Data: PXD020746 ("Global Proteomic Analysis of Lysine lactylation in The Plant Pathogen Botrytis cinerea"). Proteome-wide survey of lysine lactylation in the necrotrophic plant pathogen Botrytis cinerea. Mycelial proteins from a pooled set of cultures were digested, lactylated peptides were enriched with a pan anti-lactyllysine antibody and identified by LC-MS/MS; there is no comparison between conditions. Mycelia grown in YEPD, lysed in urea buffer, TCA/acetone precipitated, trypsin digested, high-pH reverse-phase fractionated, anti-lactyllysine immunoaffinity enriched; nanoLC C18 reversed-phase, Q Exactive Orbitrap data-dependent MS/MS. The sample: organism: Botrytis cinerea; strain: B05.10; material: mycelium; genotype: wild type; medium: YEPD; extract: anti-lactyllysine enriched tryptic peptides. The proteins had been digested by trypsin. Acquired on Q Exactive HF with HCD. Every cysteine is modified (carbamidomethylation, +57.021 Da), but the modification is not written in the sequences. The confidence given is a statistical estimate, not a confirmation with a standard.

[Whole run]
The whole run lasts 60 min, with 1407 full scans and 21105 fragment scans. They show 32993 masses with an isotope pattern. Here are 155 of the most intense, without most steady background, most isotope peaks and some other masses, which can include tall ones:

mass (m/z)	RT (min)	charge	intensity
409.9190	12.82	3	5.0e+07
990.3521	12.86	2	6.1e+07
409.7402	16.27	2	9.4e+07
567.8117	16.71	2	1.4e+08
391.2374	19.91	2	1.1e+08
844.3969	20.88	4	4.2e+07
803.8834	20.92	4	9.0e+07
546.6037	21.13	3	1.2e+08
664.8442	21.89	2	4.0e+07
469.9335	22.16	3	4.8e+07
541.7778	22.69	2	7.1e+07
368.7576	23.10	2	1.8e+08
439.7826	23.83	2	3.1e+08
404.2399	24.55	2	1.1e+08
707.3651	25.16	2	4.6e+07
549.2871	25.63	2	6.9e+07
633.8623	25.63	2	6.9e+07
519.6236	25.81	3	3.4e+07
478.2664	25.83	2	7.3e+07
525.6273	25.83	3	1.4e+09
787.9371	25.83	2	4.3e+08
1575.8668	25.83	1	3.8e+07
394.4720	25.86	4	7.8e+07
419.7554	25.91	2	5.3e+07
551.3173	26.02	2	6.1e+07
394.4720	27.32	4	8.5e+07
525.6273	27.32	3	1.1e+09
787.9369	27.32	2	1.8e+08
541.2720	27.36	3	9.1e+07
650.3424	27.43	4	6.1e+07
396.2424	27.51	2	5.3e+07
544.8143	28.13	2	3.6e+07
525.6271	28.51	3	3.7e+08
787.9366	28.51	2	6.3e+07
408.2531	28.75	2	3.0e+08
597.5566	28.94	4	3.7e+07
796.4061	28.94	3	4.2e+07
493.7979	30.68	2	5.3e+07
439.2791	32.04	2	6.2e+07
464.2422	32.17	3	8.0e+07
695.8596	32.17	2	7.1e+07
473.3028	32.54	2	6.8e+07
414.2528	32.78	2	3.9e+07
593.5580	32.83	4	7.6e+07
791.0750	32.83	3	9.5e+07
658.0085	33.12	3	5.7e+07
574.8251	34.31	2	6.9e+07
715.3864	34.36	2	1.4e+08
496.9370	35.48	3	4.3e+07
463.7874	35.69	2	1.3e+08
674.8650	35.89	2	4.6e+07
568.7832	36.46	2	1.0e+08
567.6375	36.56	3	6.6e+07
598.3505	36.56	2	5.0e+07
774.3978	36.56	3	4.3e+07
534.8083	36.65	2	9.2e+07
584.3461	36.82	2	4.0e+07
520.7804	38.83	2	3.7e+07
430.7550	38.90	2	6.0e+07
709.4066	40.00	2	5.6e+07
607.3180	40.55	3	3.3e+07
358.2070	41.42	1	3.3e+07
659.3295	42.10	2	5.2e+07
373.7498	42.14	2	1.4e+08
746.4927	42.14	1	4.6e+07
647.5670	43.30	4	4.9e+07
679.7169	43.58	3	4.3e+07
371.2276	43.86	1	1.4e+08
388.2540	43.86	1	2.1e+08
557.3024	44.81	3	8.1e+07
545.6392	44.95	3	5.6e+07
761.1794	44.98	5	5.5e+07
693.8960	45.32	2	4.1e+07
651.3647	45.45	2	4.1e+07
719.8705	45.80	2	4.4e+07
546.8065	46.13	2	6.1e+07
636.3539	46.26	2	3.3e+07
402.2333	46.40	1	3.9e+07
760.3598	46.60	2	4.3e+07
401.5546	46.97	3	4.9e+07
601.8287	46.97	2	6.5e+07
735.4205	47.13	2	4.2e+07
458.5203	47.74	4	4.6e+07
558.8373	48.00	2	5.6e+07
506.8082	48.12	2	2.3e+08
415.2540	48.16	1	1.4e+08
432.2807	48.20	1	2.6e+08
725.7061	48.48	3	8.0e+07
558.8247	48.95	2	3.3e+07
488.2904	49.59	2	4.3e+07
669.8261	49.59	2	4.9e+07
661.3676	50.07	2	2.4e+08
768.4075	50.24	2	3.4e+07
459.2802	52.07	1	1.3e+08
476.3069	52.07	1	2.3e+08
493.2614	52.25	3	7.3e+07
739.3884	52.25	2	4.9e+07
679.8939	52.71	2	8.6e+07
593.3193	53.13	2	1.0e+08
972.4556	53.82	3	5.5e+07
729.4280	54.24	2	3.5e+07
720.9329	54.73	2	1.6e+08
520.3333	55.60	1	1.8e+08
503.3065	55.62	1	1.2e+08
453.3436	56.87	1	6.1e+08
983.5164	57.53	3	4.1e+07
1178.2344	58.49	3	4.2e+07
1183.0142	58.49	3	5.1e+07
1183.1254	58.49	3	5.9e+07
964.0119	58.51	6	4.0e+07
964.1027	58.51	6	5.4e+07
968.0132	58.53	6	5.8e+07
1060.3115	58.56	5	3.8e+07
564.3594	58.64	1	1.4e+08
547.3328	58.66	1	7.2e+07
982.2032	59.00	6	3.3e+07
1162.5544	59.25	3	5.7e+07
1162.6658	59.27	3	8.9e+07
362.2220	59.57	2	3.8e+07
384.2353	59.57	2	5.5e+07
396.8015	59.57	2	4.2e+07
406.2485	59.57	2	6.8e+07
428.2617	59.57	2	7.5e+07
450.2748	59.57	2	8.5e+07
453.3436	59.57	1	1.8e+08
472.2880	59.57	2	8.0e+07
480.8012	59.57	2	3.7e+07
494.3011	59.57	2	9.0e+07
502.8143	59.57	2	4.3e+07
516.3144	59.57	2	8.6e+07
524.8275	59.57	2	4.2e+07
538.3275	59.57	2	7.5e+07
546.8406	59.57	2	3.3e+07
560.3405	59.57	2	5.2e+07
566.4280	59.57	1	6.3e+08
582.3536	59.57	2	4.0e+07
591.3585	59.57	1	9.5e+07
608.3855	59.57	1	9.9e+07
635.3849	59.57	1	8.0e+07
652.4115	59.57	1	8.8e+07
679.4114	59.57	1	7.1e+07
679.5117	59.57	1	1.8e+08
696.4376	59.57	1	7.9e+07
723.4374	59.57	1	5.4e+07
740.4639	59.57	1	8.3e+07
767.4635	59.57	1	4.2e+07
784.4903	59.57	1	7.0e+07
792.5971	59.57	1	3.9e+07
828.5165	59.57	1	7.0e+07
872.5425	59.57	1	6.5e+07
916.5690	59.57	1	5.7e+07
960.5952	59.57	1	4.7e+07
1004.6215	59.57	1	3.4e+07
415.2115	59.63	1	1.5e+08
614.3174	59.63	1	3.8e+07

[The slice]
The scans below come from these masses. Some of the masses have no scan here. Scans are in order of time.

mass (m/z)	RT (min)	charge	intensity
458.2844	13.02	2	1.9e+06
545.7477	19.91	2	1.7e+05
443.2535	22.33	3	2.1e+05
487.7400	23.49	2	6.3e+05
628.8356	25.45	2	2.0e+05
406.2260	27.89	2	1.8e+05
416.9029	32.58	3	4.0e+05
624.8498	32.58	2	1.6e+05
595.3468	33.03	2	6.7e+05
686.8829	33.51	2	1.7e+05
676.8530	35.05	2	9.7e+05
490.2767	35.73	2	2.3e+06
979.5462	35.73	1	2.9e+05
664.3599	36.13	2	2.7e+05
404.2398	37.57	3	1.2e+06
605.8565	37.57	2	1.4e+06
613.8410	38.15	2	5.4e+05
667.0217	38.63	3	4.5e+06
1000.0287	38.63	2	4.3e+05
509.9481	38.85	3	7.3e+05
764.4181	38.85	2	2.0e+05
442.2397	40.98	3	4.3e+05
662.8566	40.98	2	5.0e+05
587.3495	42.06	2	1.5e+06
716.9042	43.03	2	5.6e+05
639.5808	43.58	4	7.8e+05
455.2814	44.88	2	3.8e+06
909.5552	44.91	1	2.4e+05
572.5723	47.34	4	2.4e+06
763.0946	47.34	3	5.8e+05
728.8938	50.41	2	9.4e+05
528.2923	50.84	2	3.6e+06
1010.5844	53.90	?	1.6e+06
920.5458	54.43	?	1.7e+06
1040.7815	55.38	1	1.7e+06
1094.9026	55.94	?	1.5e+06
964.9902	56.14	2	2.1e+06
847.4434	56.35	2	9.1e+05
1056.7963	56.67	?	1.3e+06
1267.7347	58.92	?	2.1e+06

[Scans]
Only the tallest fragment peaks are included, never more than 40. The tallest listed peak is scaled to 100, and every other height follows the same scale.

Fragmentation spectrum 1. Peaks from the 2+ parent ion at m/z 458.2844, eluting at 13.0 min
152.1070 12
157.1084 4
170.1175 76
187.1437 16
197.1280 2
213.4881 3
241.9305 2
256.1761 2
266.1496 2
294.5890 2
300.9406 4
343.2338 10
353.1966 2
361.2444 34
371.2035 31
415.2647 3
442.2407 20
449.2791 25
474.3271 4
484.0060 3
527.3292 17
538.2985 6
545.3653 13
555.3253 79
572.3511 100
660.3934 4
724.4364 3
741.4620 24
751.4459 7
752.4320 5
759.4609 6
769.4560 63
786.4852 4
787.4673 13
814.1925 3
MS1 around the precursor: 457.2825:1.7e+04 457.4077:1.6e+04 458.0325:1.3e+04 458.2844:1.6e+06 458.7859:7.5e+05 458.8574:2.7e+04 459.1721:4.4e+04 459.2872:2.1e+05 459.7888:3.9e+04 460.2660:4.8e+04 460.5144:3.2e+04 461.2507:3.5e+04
Best candidate: RVDALK(+86.04)K
ID confidence: tentative
Lower-ranked matches: RVDAIK(+86.04)K - tentative
Labelled peaks (first sequence): b(2) (256.1761), y(2)-H2O (343.2338), b(3)-H2O (353.1966), y(2) (361.2444), b(3) (371.2035), b(4) (442.2407), precursor-H2O++ (449.2791), y(3) (474.3271), a(5) (527.3292), b(5)-NH3 (538.2985), y(4) (545.3653), b(5) (555.3253), y(5) (660.3934), a(6) (741.4620), b(6)-H2O (751.4459), b(6)-NH3 (752.4320), y(6) (759.4609), b(6) (769.4560)

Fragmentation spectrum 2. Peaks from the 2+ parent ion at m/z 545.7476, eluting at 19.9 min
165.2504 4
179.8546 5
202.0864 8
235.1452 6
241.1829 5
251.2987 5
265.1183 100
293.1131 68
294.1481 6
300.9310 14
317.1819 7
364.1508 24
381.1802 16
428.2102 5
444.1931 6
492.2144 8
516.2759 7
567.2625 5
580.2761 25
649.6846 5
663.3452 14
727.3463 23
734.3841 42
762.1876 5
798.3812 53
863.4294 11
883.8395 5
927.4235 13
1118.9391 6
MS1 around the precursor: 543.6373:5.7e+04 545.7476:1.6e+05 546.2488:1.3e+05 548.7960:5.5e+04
Best candidate: YEAFAQSM(+15.99)K
ID confidence: firm
Lower-ranked matches: -
Labelled peaks: a(2) (265.1183), b(2) (293.1131), y(2) (294.1481), y(3)-CH4SO (317.1819), b(3) (364.1508), y(3) (381.1802), y(4)-NH3 (492.2144), y(5)-CH4SO (516.2759), y(5) (580.2761), y(6)-CH4SO (663.3452), y(6) (727.3463), y(7)-CH4SO (734.3841), y(7) (798.3812), y(8)-CH4SO (863.4294), y(8) (927.4235)

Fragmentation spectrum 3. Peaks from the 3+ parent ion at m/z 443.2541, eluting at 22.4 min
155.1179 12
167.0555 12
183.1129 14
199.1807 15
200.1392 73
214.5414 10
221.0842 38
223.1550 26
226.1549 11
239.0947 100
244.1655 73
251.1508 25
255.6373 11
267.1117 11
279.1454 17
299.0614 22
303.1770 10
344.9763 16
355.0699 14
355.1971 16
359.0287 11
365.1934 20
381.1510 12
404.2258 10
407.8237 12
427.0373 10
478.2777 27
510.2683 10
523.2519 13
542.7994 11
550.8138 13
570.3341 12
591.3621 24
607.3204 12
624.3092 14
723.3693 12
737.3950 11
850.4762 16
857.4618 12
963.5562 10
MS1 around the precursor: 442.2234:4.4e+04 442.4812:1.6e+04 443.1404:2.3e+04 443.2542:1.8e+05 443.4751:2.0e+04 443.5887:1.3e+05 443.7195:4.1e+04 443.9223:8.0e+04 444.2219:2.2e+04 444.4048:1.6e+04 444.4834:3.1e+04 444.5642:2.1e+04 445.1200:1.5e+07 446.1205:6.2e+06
Best candidate: NLHILLNHEPK
ID confidence: firm
Lower-ranked matches: -
Labelled peaks: a(2) (200.1392), internal LH-CO (223.1550), y(2)-H2O (226.1549), y(2) (244.1655), internal LH (251.1508), y(4)++ (255.6373), y(3)-H2O (355.1971), b(3) (365.1934), internal NHE (381.1510), b(4) (478.2777), y(4) (510.2683), b(9)++ (542.7994), y(9)++ (550.8138), b(5) (591.3621), y(5) (624.3092), y(6) (737.3950), y(7) (850.4762), y(8) (963.5562)

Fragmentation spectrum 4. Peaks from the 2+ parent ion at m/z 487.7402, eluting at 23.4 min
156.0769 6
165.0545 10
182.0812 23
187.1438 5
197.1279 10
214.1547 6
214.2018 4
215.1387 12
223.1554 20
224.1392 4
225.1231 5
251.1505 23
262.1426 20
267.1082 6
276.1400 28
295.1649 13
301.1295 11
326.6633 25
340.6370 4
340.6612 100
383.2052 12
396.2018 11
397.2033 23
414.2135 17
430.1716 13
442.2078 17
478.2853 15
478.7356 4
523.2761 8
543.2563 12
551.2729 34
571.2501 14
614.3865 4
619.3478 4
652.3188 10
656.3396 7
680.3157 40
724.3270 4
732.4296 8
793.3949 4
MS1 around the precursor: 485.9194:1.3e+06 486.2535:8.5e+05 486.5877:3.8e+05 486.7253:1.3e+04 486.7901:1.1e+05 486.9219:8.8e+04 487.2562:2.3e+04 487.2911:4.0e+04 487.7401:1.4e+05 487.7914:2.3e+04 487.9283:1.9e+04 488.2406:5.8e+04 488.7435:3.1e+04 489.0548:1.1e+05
Best candidate: HLYHELY
ID confidence: good
Lower-ranked matches: -
Labelled peaks: y(1) (182.0812), a(2) (223.1554), b(2) (251.1505), internal HE (267.1082), b(4)++ (276.1400), y(2) (295.1649), internal YH (301.1295), b(5)++ (340.6612), b(3)-H2O (396.2018), b(6)++ (397.2033), b(3) (414.2135), internal YHE (430.1716), precursor-H2O++ (478.7356), a(4) (523.2761), y(4)-H2O (543.2563), b(4) (551.2729), a(5) (652.3188), b(5) (680.3157), y(5) (724.3270), b(6) (793.3949)

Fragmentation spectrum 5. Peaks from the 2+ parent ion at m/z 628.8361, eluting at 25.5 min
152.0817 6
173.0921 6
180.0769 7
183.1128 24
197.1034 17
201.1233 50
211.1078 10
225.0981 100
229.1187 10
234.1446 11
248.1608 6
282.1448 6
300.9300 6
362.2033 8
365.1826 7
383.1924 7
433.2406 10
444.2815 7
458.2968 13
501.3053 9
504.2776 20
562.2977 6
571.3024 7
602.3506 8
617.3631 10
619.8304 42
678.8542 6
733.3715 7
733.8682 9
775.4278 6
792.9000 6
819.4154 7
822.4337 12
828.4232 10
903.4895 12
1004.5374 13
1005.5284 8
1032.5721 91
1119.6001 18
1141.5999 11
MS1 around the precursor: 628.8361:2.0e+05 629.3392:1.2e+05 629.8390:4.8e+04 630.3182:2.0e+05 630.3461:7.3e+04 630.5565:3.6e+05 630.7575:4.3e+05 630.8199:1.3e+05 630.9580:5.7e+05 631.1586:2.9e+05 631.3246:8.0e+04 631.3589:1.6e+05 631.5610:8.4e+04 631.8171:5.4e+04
Best candidate: HSPIGYTGPLSK
ID confidence: firm
Lower-ranked matches: -
Labelled peaks: internal LS-H2O (183.1128), a(2) (197.1034), internal LS (201.1233), b(2) (225.0981), y(2) (234.1446), y(4) (444.2815), y(5) (501.3053), y(6) (602.3506), precursor-H2O++ (619.8304), y(8) (822.4337), y(10) (1032.5721), y(11) (1119.6001)
Probably co-isolated: EVATQDVHTGASALAANTK (3+), giving b(2) (229.1187), y(2) (248.1608), y(3) (362.2033), y(4) (433.2406), y(5) (504.2776), y(6) (617.3631), y(8) (775.4278), y(10) (903.4895), y(11) (1004.5374), y(12) (1141.5999)

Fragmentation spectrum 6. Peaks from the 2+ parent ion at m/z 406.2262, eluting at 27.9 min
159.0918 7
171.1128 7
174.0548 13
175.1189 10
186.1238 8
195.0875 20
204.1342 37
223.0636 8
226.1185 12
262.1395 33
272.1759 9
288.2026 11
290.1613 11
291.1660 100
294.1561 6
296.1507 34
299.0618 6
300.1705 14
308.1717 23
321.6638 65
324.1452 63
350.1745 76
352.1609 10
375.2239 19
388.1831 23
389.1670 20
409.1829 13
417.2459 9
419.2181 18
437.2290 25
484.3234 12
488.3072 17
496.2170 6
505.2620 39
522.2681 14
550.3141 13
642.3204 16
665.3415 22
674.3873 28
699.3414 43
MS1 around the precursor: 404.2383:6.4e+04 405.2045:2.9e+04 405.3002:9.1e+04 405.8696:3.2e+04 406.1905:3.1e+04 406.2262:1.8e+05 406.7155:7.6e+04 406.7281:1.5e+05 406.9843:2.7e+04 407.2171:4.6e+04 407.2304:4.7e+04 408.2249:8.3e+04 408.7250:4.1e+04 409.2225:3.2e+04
Best candidate: unassigned

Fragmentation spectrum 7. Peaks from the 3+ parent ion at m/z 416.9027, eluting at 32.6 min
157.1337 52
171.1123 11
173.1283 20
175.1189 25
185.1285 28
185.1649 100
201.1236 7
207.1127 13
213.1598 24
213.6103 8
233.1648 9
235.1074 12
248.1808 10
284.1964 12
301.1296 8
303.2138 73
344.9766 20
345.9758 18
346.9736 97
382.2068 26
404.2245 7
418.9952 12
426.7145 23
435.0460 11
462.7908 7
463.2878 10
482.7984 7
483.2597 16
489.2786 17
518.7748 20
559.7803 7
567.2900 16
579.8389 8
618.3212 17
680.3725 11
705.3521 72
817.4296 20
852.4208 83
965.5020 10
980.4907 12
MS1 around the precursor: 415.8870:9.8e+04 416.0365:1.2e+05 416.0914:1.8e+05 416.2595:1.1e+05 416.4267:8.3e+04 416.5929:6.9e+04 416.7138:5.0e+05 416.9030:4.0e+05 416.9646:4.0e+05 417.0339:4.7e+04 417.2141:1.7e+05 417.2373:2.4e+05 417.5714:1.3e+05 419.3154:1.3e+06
Best candidate: IVALFSEADKR
ID confidence: firm
Lower-ranked matches: -
Labelled peaks: internal AL-CO (157.1337), internal VA (171.1123), y(1) (175.1189), internal AL (185.1285), a(2) (185.1649), internal FS-CO (207.1127), b(2) (213.1598), internal FS (235.1074), b(3) (284.1964), y(2) (303.2138), y(7)++ (426.7145), y(8)++ (483.2597), y(4) (489.2786), y(9)++ (518.7748), y(5) (618.3212), y(6) (705.3521), y(7) (852.4208), y(8) (965.5020)

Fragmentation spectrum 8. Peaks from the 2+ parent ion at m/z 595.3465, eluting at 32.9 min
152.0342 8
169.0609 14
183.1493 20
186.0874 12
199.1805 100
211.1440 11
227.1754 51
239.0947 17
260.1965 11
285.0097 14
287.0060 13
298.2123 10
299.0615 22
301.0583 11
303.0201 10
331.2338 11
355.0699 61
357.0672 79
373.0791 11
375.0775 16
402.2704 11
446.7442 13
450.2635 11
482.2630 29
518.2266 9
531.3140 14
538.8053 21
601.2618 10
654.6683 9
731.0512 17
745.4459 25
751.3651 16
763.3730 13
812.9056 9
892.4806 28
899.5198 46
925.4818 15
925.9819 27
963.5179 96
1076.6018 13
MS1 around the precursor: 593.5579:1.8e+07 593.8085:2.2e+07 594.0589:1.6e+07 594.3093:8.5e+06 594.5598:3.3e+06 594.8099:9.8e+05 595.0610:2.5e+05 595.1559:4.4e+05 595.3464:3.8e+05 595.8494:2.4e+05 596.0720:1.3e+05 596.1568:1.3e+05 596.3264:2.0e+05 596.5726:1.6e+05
Best candidate: ILAM(+15.99)K(+86.04)EAALK
ID confidence: good
Lower-ranked matches: -
Labelled peaks: a(2) (199.1805), b(2) (227.1754), y(2) (260.1965), b(3) (298.2123), y(3) (331.2338), y(4) (402.2704), y(7)++ (446.7442), y(8)-CH4SO++ (450.2635), y(8)++ (482.2630), y(5) (531.3140), y(9)++ (538.8053), y(6) (745.4459), y(7) (892.4806), y(8)-CH4SO (899.5198), y(8) (963.5179), y(9) (1076.6018)

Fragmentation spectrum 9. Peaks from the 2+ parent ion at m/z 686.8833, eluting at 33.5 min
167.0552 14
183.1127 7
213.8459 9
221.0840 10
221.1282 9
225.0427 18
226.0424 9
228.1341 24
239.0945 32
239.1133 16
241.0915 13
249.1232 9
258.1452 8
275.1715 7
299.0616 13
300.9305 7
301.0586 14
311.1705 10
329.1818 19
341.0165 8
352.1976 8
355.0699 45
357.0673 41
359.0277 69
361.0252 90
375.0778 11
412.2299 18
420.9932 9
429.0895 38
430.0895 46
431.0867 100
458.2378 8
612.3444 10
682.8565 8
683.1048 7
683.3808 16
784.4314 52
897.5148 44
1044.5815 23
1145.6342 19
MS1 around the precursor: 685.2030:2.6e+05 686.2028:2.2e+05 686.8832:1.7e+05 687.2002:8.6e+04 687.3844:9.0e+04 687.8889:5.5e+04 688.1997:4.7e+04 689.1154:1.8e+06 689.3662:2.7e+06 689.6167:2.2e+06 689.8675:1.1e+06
Best candidate: LNTFLTASLHQK
ID confidence: firm
Lower-ranked matches: -
Labelled peaks: b(2) (228.1341), y(2)-NH3 (258.1452), y(2) (275.1715), b(3)-H2O (311.1705), b(3) (329.1818), y(3) (412.2299), b(4)-H2O (458.2378), y(5) (612.3444), y(6) (683.3808), y(7) (784.4314), y(8) (897.5148), y(9) (1044.5815), y(10) (1145.6342)

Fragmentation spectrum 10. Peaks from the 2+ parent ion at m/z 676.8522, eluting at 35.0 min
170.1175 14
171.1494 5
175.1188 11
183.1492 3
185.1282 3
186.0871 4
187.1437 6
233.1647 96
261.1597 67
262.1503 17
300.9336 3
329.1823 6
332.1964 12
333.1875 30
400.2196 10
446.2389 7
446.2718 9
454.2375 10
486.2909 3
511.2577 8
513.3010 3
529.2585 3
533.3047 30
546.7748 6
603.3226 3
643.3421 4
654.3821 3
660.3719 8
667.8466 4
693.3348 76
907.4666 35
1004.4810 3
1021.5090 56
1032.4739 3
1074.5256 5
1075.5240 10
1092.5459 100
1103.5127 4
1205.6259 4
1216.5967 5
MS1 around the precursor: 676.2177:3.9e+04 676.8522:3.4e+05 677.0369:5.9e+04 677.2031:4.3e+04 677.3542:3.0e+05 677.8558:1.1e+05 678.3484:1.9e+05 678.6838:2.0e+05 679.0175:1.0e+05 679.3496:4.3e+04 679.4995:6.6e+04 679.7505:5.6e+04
Best candidate: FLANK(+86.04)CSIASR
ID confidence: good
Lower-ranked matches: -
Labelled peaks: y(1) (175.1188), internal LA (185.1282), internal AN (186.0871), a(2) (233.1647), b(2) (261.1597), y(2) (262.1503), internal NK(+86.04) (329.1823), b(3) (332.1964), y(3) (333.1875), internal ANK(+86.04) (400.2196), b(4) (446.2389), y(4) (446.2718), y(7)++ (454.2375), y(8)++ (511.2577), internal LANK(+86.04) (513.3010), y(5) (533.3047), y(9)++ (546.7748), y(10)++ (603.3226), b(5)-NH3 (643.3421), b(5) (660.3719), precursor-H2O++ (667.8466), y(6) (693.3348), y(7) (907.4666), y(8)-NH3 (1004.4810), y(8) (1021.5090), b(9)-NH3 (1074.5256), y(9)-NH3 (1075.5240), y(9) (1092.5459), y(10) (1205.6259)

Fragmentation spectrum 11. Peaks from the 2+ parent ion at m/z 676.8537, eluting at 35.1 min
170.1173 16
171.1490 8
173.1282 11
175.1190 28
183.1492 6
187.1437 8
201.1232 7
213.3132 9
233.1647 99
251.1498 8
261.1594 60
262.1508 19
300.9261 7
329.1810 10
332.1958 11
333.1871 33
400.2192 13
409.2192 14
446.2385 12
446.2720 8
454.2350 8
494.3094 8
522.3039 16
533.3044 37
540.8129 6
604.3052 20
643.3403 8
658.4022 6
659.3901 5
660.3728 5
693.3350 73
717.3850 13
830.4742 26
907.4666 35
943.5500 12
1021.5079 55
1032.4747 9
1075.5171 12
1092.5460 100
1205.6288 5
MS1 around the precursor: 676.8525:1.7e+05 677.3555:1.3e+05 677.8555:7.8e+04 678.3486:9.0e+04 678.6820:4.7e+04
Same precursor as scan 10 and at about the same time. Shared peaks include that scan's y(4), y(5), y(6), y(7), y(7)++, y(8), y(9) and y(10).
Best candidate: FLANK(+86.04)CSIASR
ID confidence: good
Lower-ranked matches: -
Labelled peaks: internal SI-CO (173.1282), y(1) (175.1190), internal SI (201.1232), a(2) (233.1647), b(2) (261.1594), y(2) (262.1508), internal NK(+86.04) (329.1810), b(3) (332.1958), y(3) (333.1871), internal ANK(+86.04) (400.2192), b(4) (446.2385), y(4) (446.2720), y(7)++ (454.2350), y(5) (533.3044), b(5)-NH3 (643.3403), b(5) (660.3728), y(6) (693.3350), y(7) (907.4666), y(8) (1021.5079), y(9)-NH3 (1075.5171), y(9) (1092.5460), y(10) (1205.6288)

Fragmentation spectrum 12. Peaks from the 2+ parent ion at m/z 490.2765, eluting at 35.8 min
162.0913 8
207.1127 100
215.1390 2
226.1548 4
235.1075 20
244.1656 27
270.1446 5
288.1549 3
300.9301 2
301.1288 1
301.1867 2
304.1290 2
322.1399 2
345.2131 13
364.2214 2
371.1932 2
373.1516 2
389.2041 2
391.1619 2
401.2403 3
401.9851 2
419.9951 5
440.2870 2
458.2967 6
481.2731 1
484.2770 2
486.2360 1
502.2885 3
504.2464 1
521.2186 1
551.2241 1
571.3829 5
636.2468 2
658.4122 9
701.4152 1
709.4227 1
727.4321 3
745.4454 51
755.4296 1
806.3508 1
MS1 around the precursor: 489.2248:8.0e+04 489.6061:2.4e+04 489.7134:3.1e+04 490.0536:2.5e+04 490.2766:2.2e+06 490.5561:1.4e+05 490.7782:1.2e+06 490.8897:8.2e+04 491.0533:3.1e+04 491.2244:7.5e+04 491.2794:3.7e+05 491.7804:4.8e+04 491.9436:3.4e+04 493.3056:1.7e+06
Best candidate: SFSSIITPK
ID confidence: firm
Lower-ranked matches: -
Labelled peaks: a(2) (207.1127), internal IT (215.1390), y(2)-H2O (226.1548), b(2) (235.1075), y(2) (244.1656), internal SSI-H2O (270.1446), internal SSI (288.1549), b(3)-H2O (304.1290), b(3) (322.1399), y(3) (345.2131), y(7)-H2O++ (364.2214), b(4)-H2O (391.1619), internal SSII (401.2403), y(4)-H2O (440.2870), y(4) (458.2967), precursor-H2O++ (481.2731), b(5)-H2O (504.2464), y(5) (571.3829), y(6) (658.4122), y(7)-H2O (727.4321), y(7) (745.4454)

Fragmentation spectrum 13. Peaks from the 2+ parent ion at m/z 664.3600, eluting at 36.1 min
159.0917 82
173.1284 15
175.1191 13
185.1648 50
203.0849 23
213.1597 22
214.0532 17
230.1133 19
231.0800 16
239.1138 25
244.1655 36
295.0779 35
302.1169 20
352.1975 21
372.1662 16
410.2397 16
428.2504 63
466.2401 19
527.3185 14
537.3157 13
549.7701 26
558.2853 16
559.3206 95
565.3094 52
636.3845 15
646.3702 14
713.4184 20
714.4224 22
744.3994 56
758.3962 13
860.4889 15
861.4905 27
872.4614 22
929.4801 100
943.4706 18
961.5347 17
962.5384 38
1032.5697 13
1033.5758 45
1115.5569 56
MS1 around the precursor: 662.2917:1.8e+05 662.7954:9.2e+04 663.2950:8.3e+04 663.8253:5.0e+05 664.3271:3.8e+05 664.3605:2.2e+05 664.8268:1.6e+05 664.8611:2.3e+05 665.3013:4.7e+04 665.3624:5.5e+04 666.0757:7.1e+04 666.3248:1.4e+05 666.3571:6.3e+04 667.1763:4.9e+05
Best candidate: LVWGQGQPSSLR
ID confidence: firm
Lower-ranked matches: -
Labelled peaks: Imm-W (159.0917), y(1) (175.1191), a(2) (185.1648), b(2) (213.1597), internal WGQ (372.1662), y(10)-NH3++ (549.7701), y(10)++ (558.2853), y(5) (559.3206), y(7) (744.3994), y(8) (872.4614), y(9) (929.4801), y(10) (1115.5569)
Probably co-isolated: M(+15.99)M(+15.99)ATFSVVPSPK (2+), giving y(2) (244.1655), b(2) (295.0779), y(4) (428.2504), y(5) (527.3185), y(7) (713.4184), y(8) (860.4889), y(9) (961.5347), y(10) (1032.5697)

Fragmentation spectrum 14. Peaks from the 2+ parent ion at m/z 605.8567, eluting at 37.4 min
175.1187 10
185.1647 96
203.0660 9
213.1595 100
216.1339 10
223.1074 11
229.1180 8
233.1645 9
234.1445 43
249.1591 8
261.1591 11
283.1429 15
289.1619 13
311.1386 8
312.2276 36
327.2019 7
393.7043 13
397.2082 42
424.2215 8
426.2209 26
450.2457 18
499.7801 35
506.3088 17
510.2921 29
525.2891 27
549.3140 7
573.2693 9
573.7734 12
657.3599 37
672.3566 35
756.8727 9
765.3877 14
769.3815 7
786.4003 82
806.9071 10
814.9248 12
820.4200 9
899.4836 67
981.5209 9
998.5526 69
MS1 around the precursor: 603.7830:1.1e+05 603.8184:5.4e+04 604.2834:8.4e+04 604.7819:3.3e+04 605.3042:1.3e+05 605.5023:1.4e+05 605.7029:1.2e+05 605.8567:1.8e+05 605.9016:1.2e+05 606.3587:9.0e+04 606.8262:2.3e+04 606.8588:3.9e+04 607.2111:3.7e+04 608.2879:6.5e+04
Best candidate: LVVLNFVHNR
ID confidence: firm
Lower-ranked matches: -
Labelled peaks: y(1) (175.1187), a(2) (185.1647), b(2) (213.1595), y(2) (289.1619), b(3) (312.2276), internal VLN (327.2019), y(6)++ (393.7043), y(3) (426.2209), y(7)++ (450.2457), y(8)++ (499.7801), b(9)-NH3++ (510.2921), y(4) (525.2891), y(9)++ (549.3140), y(5) (672.3566), y(6) (786.4003), y(7) (899.4836), y(8)-NH3 (981.5209), y(8) (998.5526)

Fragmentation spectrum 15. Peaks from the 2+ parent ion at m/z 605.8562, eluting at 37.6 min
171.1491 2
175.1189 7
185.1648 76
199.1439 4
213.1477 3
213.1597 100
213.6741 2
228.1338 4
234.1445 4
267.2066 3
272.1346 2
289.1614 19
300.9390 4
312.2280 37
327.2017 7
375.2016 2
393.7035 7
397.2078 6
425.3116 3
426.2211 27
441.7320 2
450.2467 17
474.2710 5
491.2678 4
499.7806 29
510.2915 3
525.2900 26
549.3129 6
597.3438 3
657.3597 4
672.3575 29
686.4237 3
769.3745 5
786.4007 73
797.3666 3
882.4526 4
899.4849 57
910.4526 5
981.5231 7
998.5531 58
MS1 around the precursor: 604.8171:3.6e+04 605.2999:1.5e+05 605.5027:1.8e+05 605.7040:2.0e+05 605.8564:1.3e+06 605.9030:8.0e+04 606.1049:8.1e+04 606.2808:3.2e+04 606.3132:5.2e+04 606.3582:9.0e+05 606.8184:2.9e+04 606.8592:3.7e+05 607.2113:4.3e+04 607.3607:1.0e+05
Same precursor as scan 14 and at about the same time. The peaks in common include scan 14's y(5), y(6), y(6)++, y(7), y(7)++, y(8), y(8)++ and y(9)++.
Best candidate: LVVLNFVHNR
ID confidence: firm
Lower-ranked matches: -
Labelled peaks: internal VV-CO (171.1491), y(1) (175.1189), a(2) (185.1648), internal VV (199.1439), b(2) (213.1597), internal LN (228.1338), y(2)-NH3 (272.1346), y(2) (289.1614), b(3) (312.2280), internal VLN (327.2017), internal LNF (375.2016), y(6)++ (393.7035), b(4) (425.3116), y(3) (426.2211), y(7)-NH3++ (441.7320), y(7)++ (450.2467), internal VLNF (474.2710), y(8)-NH3++ (491.2678), y(8)++ (499.7806), b(9)-NH3++ (510.2915), y(4) (525.2900), y(9)++ (549.3129), precursor-NH3++ (597.3438), y(5) (672.3575), b(6) (686.4237), y(6)-NH3 (769.3745), y(6) (786.4007), y(7)-NH3 (882.4526), y(7) (899.4849), y(8)-NH3 (981.5231), y(8) (998.5531)

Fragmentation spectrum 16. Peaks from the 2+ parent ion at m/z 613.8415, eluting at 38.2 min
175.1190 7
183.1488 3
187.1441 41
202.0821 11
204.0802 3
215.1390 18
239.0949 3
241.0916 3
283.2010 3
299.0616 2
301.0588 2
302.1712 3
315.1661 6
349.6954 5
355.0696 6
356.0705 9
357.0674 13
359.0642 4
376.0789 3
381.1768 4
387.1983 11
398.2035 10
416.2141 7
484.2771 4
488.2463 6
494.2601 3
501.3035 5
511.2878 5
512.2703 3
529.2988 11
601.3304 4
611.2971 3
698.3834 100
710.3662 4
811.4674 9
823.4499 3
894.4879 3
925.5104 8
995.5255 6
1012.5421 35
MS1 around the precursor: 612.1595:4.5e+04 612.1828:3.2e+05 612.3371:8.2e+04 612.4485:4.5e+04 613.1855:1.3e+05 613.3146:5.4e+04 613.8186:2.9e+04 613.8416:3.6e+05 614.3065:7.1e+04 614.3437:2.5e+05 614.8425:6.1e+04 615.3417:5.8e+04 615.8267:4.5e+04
Best candidate: TLSNLPITPDR
ID confidence: firm
Lower-ranked matches: -
Labelled peaks: y(1) (175.1190), a(2) (187.1441), internal SN (202.0821), b(2) (215.1390), b(3) (302.1712), internal LSN (315.1661), y(6)++ (349.6954), y(3) (387.1983), b(4)-H2O (398.2035), b(4) (416.2141), y(4) (488.2463), a(5) (501.3035), b(5)-H2O (511.2878), b(5)-NH3 (512.2703), b(5) (529.2988), y(5) (601.3304), y(6) (698.3834), y(7) (811.4674), b(8)-NH3 (823.4499), y(8) (925.5104), y(9) (1012.5421)

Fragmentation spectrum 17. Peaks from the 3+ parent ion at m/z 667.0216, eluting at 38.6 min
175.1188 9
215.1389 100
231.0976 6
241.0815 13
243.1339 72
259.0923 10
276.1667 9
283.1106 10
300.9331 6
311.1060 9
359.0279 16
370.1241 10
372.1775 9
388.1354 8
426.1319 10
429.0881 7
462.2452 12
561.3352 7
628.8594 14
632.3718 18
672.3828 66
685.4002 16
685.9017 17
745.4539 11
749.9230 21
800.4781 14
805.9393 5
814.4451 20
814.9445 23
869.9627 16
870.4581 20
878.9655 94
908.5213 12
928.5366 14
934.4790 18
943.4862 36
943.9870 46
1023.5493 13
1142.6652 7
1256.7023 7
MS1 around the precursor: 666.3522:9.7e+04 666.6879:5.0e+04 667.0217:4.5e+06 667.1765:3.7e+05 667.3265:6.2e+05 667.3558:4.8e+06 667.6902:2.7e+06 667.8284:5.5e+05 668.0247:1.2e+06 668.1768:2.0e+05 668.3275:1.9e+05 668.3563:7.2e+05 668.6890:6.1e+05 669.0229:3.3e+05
Best candidate: IEEEELNK(+86.04)QKPIWTR
ID confidence: good
Lower-ranked matches: -
Labelled peaks: y(1) (175.1188), a(2) (215.1389), internal EE-CO (231.0976), internal EE-H2O (241.0815), b(2) (243.1339), internal EE (259.0923), y(2) (276.1667), internal EEE-H2O (370.1241), b(3) (372.1775), internal EEE (388.1354), y(3) (462.2452), y(9)++ (628.8594), y(5) (672.3828), y(10)++ (685.4002), y(10)++ isotope (685.9017), y(11)++ (749.9230), y(6) (800.4781), y(12)++ (814.4451), y(12)++ isotope (814.9445), y(13)-H2O++ (869.9627), y(13)-NH3++ (870.4581), y(13)++ (878.9655), y(7) (928.5366), y(14)-H2O++ (934.4790), y(14)++ (943.4862), y(14)++ isotope (943.9870), y(8) (1142.6652), y(9) (1256.7023)

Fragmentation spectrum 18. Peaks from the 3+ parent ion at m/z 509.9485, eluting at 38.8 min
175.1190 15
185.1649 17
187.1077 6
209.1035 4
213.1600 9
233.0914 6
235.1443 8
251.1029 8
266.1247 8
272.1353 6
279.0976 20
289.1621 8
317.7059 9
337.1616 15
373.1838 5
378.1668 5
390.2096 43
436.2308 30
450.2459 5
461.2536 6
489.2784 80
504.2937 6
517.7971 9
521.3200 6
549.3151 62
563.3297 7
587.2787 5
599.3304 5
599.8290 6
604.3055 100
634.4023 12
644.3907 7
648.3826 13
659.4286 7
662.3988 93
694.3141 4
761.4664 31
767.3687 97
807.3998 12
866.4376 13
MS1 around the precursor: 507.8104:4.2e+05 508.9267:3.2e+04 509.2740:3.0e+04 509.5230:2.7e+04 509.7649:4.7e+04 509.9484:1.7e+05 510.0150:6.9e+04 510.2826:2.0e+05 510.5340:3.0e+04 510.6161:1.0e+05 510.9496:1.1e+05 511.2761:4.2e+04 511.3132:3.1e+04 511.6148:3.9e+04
Best candidate: GAHAVLLVYDVTNR
ID confidence: firm
Lower-ranked matches: -
Labelled peaks: y(1) (175.1190), internal VL-CO (185.1649), internal AH (209.1035), internal VL (213.1600), internal YD-CO (251.1029), b(3) (266.1247), y(2)-NH3 (272.1353), internal YD (279.0976), y(2) (289.1621), b(4) (337.1616), y(3)-NH3 (373.1838), internal VYD (378.1668), y(3) (390.2096), b(5) (436.2308), y(4) (489.2784), a(6) (521.3200), b(6) (549.3151), y(5)-NH3 (587.2787), y(5) (604.3055), a(7) (634.4023), b(7)-H2O (644.3907), b(7) (662.3988), b(8) (761.4664), y(6) (767.3687), y(7) (866.4376)

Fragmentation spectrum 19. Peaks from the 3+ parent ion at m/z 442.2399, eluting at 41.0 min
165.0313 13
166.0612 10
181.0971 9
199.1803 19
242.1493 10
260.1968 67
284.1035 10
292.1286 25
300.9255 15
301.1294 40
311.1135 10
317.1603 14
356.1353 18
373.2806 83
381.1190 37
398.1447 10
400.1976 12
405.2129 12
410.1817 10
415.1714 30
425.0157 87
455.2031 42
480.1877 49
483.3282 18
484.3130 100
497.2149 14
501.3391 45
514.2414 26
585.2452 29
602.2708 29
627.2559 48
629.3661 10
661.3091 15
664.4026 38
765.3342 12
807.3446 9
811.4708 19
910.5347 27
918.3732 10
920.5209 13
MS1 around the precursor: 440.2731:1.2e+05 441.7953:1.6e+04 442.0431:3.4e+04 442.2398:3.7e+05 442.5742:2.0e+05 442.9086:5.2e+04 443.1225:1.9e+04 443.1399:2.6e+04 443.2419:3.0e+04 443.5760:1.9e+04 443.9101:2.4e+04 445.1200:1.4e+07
Best candidate: NYHVFYQLLK
ID confidence: firm
Lower-ranked matches: -
Labelled peaks: internal QL (242.1493), y(2) (260.1968), internal YQ (292.1286), internal YH (301.1294), y(3) (373.2806), b(3)-NH3 (398.1447), internal YHV (400.1976), internal YQL (405.2129), b(3) (415.1714), y(4)-H2O (483.3282), y(4)-NH3 (484.3130), b(4)-NH3 (497.2149), y(4) (501.3391), b(4) (514.2414), b(5) (661.3091), y(5) (664.4026), b(6)-NH3 (807.3446), y(6) (811.4708), y(7) (910.5347)

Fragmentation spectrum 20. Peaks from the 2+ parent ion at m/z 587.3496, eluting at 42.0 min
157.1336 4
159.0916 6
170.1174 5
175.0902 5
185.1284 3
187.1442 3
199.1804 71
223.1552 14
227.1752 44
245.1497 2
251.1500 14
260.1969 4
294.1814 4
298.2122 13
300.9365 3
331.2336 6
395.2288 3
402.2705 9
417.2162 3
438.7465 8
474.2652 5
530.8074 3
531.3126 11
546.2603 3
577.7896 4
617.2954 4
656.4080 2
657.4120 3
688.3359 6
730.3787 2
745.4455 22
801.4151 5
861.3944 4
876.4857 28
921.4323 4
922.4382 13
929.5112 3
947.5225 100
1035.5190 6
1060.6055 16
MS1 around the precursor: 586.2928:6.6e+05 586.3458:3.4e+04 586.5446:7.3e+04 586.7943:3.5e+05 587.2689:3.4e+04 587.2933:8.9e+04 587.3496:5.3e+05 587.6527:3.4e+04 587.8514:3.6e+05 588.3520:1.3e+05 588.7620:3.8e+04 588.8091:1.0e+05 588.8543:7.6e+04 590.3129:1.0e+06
Relative to scan 8, the neutral mass is about 15.99 Da lighter. Shared peaks include that scan's b(2), b(3), y(2), y(3), y(4), y(5) and y(6). Moved by the same mass, divided by the ion's charge: scan 8's y(7) to 876.4857, y(7)++ to 438.7465, y(8) to 947.5225, y(8)++ to 474.2652, y(9) to 1060.6055.
Best candidate: ILAMK(+86.04)EAALK
ID confidence: good
Lower-ranked matches: -
Labelled peaks: internal LA-CO (157.1336), internal LA (185.1284), a(2) (199.1804), b(2) (227.1752), y(2) (260.1969), b(3) (298.2122), y(3) (331.2336), y(4) (402.2705), internal AMK(+86.04) (417.2162), y(7)++ (438.7465), y(8)++ (474.2652), y(9)++ (530.8074), y(5) (531.3126), internal AMK(+86.04)E (546.2603), y(6) (745.4455), y(7) (876.4857), y(8)-H2O (929.5112), y(8) (947.5225), y(9) (1060.6055)

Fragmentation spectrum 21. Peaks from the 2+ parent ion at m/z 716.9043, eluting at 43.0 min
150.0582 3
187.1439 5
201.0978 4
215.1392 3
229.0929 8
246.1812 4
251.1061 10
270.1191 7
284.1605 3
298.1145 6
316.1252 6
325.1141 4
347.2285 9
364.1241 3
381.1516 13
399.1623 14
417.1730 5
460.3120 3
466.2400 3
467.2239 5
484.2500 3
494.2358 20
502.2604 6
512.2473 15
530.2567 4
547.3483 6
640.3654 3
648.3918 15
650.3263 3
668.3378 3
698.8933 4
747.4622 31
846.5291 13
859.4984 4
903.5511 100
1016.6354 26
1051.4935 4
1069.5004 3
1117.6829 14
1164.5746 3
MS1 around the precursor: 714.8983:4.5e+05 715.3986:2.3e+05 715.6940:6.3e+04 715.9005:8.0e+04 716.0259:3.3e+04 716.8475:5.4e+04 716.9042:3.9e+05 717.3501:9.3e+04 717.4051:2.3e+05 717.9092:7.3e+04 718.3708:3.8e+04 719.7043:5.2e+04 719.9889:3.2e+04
Best candidate: GGGGSTIGVVTSLTVK
ID confidence: firm
Lower-ranked matches: -
Labelled peaks: internal TI-CO (187.1439), a(4) (201.0978), internal TI (215.1392), b(4) (229.0929), y(2) (246.1812), b(5)-H2O (298.1145), b(5) (316.1252), y(3) (347.2285), b(6)-H2O (399.1623), b(6) (417.1730), y(4) (460.3120), a(7) (502.2604), b(7)-H2O (512.2473), b(7) (530.2567), y(5) (547.3483), y(6) (648.3918), b(9)-H2O (668.3378), y(7) (747.4622), y(8) (846.5291), y(9) (903.5511), y(10) (1016.6354), y(11) (1117.6829)

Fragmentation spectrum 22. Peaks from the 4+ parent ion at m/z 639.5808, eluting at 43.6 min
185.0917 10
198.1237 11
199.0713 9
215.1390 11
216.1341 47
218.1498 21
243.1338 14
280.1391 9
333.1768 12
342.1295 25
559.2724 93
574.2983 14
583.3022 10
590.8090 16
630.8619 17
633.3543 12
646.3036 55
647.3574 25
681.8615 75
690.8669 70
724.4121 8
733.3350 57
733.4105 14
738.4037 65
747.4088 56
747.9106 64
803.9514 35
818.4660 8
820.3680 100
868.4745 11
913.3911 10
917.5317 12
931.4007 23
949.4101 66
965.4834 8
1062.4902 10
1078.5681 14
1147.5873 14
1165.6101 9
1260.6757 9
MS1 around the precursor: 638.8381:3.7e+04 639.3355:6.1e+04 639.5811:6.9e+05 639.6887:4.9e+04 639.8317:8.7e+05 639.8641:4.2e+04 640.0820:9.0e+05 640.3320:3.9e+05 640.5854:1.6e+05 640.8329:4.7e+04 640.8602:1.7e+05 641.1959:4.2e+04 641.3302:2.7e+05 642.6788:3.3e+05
Best candidate: SKPSPSLFHAAGISLLESSSPEDAK
ID confidence: firm
Lower-ranked matches: -
Labelled peaks: internal PS (185.0917), b(2)-H2O (198.1237), internal LE-CO (215.1390), b(2) (216.1341), y(2) (218.1498), internal LE (243.1338), y(5)++ (280.1391), y(3) (333.1768), internal PED (342.1295), y(5) (559.2724), b(12)++ (590.8090), y(6) (646.3036), b(13)++ (647.3574), b(14)-H2O++ (681.8615), b(14)++ (690.8669), y(7) (733.3350), b(15)-H2O++ (738.4037), b(15)++ (747.4088), b(15)++ isotope (747.9106), b(16)++ (803.9514), y(8) (820.3680), b(17)++ (868.4745), y(9)-H2O (931.4007), y(9) (949.4101), y(10) (1062.4902)

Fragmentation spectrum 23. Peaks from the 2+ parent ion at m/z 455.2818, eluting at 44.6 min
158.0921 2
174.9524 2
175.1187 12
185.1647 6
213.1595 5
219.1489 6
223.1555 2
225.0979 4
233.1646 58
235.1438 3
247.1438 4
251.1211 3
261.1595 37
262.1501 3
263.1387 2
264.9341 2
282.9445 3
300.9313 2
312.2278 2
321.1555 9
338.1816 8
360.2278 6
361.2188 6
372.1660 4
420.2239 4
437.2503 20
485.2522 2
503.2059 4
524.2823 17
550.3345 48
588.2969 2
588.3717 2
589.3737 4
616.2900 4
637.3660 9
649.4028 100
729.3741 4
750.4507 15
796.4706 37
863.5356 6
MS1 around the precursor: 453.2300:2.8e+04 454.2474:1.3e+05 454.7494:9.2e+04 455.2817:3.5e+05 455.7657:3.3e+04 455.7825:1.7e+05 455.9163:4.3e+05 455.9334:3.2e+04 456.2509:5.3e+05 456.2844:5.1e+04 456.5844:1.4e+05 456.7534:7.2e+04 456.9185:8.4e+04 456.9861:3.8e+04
Best candidate: IFVIVYR
ID confidence: firm
Lower-ranked matches: -
Labelled peaks: y(1)-NH3 (158.0921), y(1) (175.1187), internal VI-CO (185.1647), internal VI (213.1595), internal FV-CO (219.1489), a(2) (233.1646), internal VY-CO (235.1438), internal FV (247.1438), b(2) (261.1595), internal VY (263.1387), internal VIV (312.2278), y(2)-NH3 (321.1555), y(2) (338.1816), b(3) (360.2278), y(3)-NH3 (420.2239), y(3) (437.2503), y(4) (550.3345), y(5) (649.4028), y(6) (796.4706)
Probably co-isolated: MFSHILIYVSR (3+), giving y(2) (262.1501), y(3) (361.2188), b(4) (503.2059), y(4) (524.2823), b(5) (616.2900), y(5) (637.3660), b(6) (729.3741), y(6) (750.4507), y(7) (863.5356)

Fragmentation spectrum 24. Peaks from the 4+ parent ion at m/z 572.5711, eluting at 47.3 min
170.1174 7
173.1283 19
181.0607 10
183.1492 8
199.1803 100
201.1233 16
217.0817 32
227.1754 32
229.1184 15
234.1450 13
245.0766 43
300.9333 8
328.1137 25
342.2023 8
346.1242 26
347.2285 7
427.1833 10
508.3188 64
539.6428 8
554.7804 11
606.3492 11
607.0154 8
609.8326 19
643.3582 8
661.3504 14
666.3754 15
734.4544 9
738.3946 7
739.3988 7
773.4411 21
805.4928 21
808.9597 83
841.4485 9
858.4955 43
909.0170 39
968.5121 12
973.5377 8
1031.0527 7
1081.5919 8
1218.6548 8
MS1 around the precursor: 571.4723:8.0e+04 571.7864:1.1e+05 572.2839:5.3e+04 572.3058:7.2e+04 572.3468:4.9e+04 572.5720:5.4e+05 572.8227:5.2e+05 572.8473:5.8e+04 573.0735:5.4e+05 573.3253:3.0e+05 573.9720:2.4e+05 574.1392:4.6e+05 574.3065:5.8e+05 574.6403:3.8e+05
Best candidate: ILDETVAK(+86.04)LHLAHVNAELSK
ID confidence: good
Lower-ranked matches: -
Labelled peaks: internal TV-CO (173.1283), a(2) (199.1803), internal TV (201.1233), internal DE-CO (217.0817), b(2) (227.1754), internal LD (229.1184), y(2) (234.1450), internal DE (245.0766), internal DET-H2O (328.1137), b(3) (342.2023), internal DET (346.1242), y(3) (347.2285), y(14)+++ (539.6428), y(16)+++ (606.3492), y(11)++ (609.8326), y(6) (661.3504), y(12)++ (666.3754), y(13)++ (773.4411), y(14)++ (808.9597), y(15)++ (858.4955), y(16)++ (909.0170), y(9) (968.5121), y(17)++ (973.5377), y(18)++ (1031.0527), y(10) (1081.5919), y(11) (1218.6548)

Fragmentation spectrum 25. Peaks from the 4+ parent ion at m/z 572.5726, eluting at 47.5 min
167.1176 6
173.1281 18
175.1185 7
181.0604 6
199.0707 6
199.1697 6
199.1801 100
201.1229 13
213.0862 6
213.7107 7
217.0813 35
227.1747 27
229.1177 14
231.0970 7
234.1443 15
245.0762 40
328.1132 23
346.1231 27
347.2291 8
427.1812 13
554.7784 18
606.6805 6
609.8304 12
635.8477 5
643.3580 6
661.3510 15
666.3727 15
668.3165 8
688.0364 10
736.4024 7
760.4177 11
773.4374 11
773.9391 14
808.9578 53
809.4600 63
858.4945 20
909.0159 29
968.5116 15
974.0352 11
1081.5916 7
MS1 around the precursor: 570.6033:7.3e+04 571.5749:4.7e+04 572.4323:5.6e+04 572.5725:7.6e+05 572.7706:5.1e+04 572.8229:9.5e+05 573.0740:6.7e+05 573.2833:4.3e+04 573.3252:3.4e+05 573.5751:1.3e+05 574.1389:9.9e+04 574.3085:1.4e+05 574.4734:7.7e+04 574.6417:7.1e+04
Same precursor as scan 24 and at about the same time. Shared peaks include scan 24's y(9), y(10), y(11)++, y(12)++, y(13)++, y(14)++, y(15)++ and y(16)++.
Best candidate: ILDETVAK(+86.04)LHLAHVNAELSK
ID confidence: good
Lower-ranked matches: -
Labelled peaks: internal TV-CO (173.1281), a(2) (199.1801), internal TV (201.1229), internal ET-H2O (213.0862), internal DE-CO (217.0813), b(2) (227.1747), internal LD (229.1177), internal ET (231.0970), y(2) (234.1443), internal DE (245.0762), internal DET-H2O (328.1132), internal DET (346.1231), y(3) (347.2291), y(11)++ (609.8304), y(6) (661.3510), y(12)++ (666.3727), y(7) (760.4177), y(13)++ (773.4374), y(13)++ isotope (773.9391), y(14)++ (808.9578), y(14)++ isotope (809.4600), y(15)++ (858.4945), y(16)++ (909.0159), y(9) (968.5116), y(10) (1081.5916)

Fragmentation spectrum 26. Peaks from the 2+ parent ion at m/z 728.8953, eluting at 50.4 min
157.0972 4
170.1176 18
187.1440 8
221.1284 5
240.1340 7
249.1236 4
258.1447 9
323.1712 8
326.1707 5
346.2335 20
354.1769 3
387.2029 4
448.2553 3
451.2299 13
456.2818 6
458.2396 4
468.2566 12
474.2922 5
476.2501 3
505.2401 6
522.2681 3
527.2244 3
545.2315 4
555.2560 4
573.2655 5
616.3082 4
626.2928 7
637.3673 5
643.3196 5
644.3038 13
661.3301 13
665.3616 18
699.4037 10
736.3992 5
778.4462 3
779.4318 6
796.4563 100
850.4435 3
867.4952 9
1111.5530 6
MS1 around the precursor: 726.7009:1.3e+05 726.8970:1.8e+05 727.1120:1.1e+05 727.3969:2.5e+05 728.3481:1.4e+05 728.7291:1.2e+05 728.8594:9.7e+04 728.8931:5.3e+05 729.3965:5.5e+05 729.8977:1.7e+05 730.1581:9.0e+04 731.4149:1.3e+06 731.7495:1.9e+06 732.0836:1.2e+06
Best candidate: GVTFANAPPQQK(+86.04)L
ID confidence: good
Lower-ranked matches: -
Labelled peaks: b(2) (157.0972), internal TF-CO (221.1284), b(3)-H2O (240.1340), internal TF (249.1236), b(3) (258.1447), internal PPQ (323.1712), y(2) (346.2335), internal PQQ (354.1769), b(4)-H2O (387.2029), a(5) (448.2553), internal PPQQ (451.2299), y(3)-H2O (456.2818), b(5)-H2O (458.2396), y(3) (474.2922), b(5) (476.2501), b(6)-NH3 (573.2655), b(7)-H2O (643.3196), b(7)-NH3 (644.3038), b(7) (661.3301), internal PPQQK(+86.04) (665.3616), y(5) (699.4037), y(6)-NH3 (779.4318), y(6) (796.4563), y(7) (867.4952), b(11) (1111.5530)

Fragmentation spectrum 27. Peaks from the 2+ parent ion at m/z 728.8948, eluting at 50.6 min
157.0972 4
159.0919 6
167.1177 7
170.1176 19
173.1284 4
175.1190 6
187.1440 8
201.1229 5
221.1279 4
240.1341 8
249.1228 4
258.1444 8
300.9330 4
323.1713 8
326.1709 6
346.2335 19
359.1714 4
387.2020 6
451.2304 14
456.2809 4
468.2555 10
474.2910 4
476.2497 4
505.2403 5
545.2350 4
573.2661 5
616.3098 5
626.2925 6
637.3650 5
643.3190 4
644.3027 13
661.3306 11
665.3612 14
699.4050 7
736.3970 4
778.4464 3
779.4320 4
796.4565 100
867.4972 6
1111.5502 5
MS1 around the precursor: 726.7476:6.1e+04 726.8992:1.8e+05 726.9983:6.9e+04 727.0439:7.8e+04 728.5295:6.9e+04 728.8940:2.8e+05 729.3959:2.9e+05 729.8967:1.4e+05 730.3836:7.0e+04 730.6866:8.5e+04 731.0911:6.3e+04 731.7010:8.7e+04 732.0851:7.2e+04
Same precursor as scan 26 and at about the same time. The peaks in common include that scan's b(5), b(7), b(11), y(2), y(3), y(5), y(6) and y(7).
Best candidate: GVTFANAPPQQK(+86.04)L
ID confidence: good
Lower-ranked matches: -
Labelled peaks: b(2) (157.0972), internal VT-CO (173.1284), internal VT (201.1229), internal TF-CO (221.1279), b(3)-H2O (240.1341), internal TF (249.1228), b(3) (258.1444), internal PPQ (323.1713), y(2) (346.2335), b(4)-H2O (387.2020), internal PPQQ (451.2304), y(3)-H2O (456.2809), y(3) (474.2910), b(5) (476.2497), b(6)-NH3 (573.2661), b(7)-H2O (643.3190), b(7)-NH3 (644.3027), b(7) (661.3306), internal PPQQK(+86.04) (665.3612), y(5) (699.4050), y(6)-NH3 (779.4320), y(6) (796.4565), y(7) (867.4972), b(11) (1111.5502)

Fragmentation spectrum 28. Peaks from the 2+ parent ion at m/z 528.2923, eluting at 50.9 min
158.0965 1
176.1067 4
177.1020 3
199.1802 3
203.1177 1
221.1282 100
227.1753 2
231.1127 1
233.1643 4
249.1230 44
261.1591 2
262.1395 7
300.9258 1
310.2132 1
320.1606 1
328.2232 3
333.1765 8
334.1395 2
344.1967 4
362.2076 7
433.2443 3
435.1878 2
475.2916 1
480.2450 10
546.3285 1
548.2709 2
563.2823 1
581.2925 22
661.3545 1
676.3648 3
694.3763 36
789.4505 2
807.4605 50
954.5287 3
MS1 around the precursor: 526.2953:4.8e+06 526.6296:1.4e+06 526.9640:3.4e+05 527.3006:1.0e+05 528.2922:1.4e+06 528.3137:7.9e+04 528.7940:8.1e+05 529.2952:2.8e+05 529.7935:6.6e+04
Best candidate: TFILTFADK
ID confidence: firm
Lower-ranked matches: -
Labelled peaks: internal IL-CO (199.1802), a(2) (221.1282), internal IL (227.1753), b(2)-H2O (231.1127), internal FI-CO (233.1643), b(2) (249.1230), internal FI (261.1591), y(2) (262.1395), internal ILT-H2O (310.2132), internal TFA (320.1606), internal ILT (328.2232), y(3) (333.1765), internal FAD (334.1395), b(3)-H2O (344.1967), b(3) (362.2076), internal LTFA (433.2443), internal TFAD (435.1878), b(4) (475.2916), y(4) (480.2450), y(5)-H2O (563.2823), y(5) (581.2925), y(6)-H2O (676.3648), y(6) (694.3763), y(7)-H2O (789.4505), y(7) (807.4605), y(8) (954.5287)

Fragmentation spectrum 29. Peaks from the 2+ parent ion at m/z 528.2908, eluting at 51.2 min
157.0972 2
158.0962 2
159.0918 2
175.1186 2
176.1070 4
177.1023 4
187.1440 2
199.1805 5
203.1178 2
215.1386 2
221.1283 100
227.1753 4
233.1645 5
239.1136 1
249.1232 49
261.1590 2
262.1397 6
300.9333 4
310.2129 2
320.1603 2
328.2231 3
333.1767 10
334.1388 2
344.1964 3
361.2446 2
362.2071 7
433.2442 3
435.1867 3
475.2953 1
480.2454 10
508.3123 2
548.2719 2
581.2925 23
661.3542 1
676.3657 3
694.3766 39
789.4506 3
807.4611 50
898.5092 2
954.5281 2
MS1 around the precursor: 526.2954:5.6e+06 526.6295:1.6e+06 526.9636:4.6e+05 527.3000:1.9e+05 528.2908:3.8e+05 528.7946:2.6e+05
The same precursor as scan 28 and at about the same time. Recurring here: that scan's b(4), y(2), y(3), y(4), y(5), y(6), y(7) and y(8).
Best candidate: TFILTFADK
ID confidence: firm
Lower-ranked matches: -
Labelled peaks: internal LT-CO (187.1440), internal IL-CO (199.1805), internal LT (215.1386), a(2) (221.1283), internal IL (227.1753), internal FI-CO (233.1645), b(2) (249.1232), internal FI (261.1590), y(2) (262.1397), internal ILT-H2O (310.2129), internal TFA (320.1603), internal ILT (328.2231), y(3) (333.1767), internal FAD (334.1388), b(3)-H2O (344.1964), b(3) (362.2071), internal LTFA (433.2442), internal TFAD (435.1867), b(4) (475.2953), y(4) (480.2454), y(5) (581.2925), y(6)-H2O (676.3657), y(6) (694.3766), y(7)-H2O (789.4506), y(7) (807.4611), y(8) (954.5281)

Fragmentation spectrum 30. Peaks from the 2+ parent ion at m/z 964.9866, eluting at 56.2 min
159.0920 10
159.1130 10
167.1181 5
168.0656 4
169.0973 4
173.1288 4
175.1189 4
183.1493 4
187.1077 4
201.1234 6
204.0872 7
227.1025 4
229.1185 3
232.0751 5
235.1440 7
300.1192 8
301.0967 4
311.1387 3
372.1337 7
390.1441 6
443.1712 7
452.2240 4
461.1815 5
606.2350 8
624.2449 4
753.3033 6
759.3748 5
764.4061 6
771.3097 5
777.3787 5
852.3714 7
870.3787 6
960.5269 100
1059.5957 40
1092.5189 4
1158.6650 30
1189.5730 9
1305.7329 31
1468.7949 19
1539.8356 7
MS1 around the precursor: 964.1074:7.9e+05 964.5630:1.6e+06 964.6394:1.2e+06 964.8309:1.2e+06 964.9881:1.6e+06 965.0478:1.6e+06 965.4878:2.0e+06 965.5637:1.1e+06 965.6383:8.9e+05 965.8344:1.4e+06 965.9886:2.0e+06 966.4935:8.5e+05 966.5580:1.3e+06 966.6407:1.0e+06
Best candidate: ACGTAYFVVPVAQINYR
ID confidence: firm
Lower-ranked matches: -
Labelled peaks: y(1) (175.1189), b(2) (232.0751), internal YF (311.1387), b(4)-H2O (372.1337), b(4) (390.1441), b(5)-H2O (443.1712), y(3) (452.2240), b(5) (461.1815), b(6)-H2O (606.2350), b(6) (624.2449), b(7)-H2O (753.3033), y(6) (764.4061), b(7) (771.3097), b(8)-H2O (852.3714), b(8) (870.3787), y(8) (960.5269), y(9) (1059.5957), y(10) (1158.6650), y(11) (1305.7329), y(12) (1468.7949), y(13) (1539.8356)

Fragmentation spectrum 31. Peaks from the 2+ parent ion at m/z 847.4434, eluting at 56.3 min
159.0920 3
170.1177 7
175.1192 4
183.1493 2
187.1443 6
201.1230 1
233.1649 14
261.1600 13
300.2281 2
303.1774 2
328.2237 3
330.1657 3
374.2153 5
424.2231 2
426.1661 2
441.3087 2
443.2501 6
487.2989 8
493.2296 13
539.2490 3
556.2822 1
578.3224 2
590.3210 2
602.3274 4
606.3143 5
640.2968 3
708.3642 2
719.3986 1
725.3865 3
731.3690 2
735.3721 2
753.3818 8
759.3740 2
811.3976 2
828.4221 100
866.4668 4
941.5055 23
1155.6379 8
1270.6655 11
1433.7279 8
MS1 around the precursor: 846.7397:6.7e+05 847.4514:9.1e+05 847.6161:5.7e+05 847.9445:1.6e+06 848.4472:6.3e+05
Best candidate: LFYDK(+86.04)LPEDIAQR
ID confidence: good
Lower-ranked matches: -
Labelled peaks: y(1) (175.1192), a(2) (233.1649), b(2) (261.1600), internal K(+86.04)L-CO (300.2281), y(2) (303.1774), internal K(+86.04)L (328.2237), internal DK(+86.04) (330.1657), y(3) (374.2153), b(3) (424.2231), internal FYD (426.1661), internal DK(+86.04)L (443.2501), y(4) (487.2989), internal YDK(+86.04) (493.2296), b(4) (539.2490), y(9)++ (578.3224), y(5) (602.3274), internal YDK(+86.04)L (606.3143), internal FYDK(+86.04) (640.2968), y(11)-H2O++ (708.3642), a(5) (725.3865), y(6) (731.3690), b(5)-H2O (735.3721), b(5) (753.3818), y(7)-NH3 (811.3976), y(7) (828.4221), b(6) (866.4668), y(8) (941.5055), y(9) (1155.6379), y(10) (1270.6655), y(11) (1433.7279)

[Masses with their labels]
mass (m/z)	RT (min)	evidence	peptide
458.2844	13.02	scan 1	RVDALK(+86.04)K (I or L uncertain)
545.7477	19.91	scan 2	YEAFAQSM(+15.99)K
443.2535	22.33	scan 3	NLHILLNHEPK
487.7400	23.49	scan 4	HLYHELY
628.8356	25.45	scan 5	HSPIGYTGPLSK
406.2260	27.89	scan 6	unlabelled
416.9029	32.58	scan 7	IVALFSEADKR
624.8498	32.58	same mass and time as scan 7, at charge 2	IVALFSEADKR
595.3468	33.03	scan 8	ILAM(+15.99)K(+86.04)EAALK
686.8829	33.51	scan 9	LNTFLTASLHQK
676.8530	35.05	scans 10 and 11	FLANK(+86.04)CSIASR
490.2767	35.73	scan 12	SFSSIITPK
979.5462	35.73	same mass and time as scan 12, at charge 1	SFSSIITPK
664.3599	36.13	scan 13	LVWGQGQPSSLR
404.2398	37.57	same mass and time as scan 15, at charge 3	LVVLNFVHNR
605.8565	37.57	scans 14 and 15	LVVLNFVHNR
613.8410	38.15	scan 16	TLSNLPITPDR
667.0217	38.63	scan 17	IEEEELNK(+86.04)QKPIWTR
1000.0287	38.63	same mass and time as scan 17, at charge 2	IEEEELNK(+86.04)QKPIWTR
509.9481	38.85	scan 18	GAHAVLLVYDVTNR
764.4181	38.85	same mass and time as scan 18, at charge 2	GAHAVLLVYDVTNR
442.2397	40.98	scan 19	NYHVFYQLLK
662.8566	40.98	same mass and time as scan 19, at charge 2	NYHVFYQLLK
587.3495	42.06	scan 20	ILAMK(+86.04)EAALK
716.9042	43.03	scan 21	GGGGSTIGVVTSLTVK
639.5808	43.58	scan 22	SKPSPSLFHAAGISLLESSSPEDAK
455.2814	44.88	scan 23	IFVIVYR
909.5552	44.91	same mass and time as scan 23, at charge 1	IFVIVYR
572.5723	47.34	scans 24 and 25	ILDETVAK(+86.04)LHLAHVNAELSK
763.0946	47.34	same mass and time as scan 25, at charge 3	ILDETVAK(+86.04)LHLAHVNAELSK
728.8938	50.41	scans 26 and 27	GVTFANAPPQQK(+86.04)L
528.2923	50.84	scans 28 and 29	TFILTFADK
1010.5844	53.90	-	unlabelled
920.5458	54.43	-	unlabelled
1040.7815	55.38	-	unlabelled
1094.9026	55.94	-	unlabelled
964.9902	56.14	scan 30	ACGTAYFVVPVAQINYR
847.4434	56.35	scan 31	LFYDK(+86.04)LPEDIAQR
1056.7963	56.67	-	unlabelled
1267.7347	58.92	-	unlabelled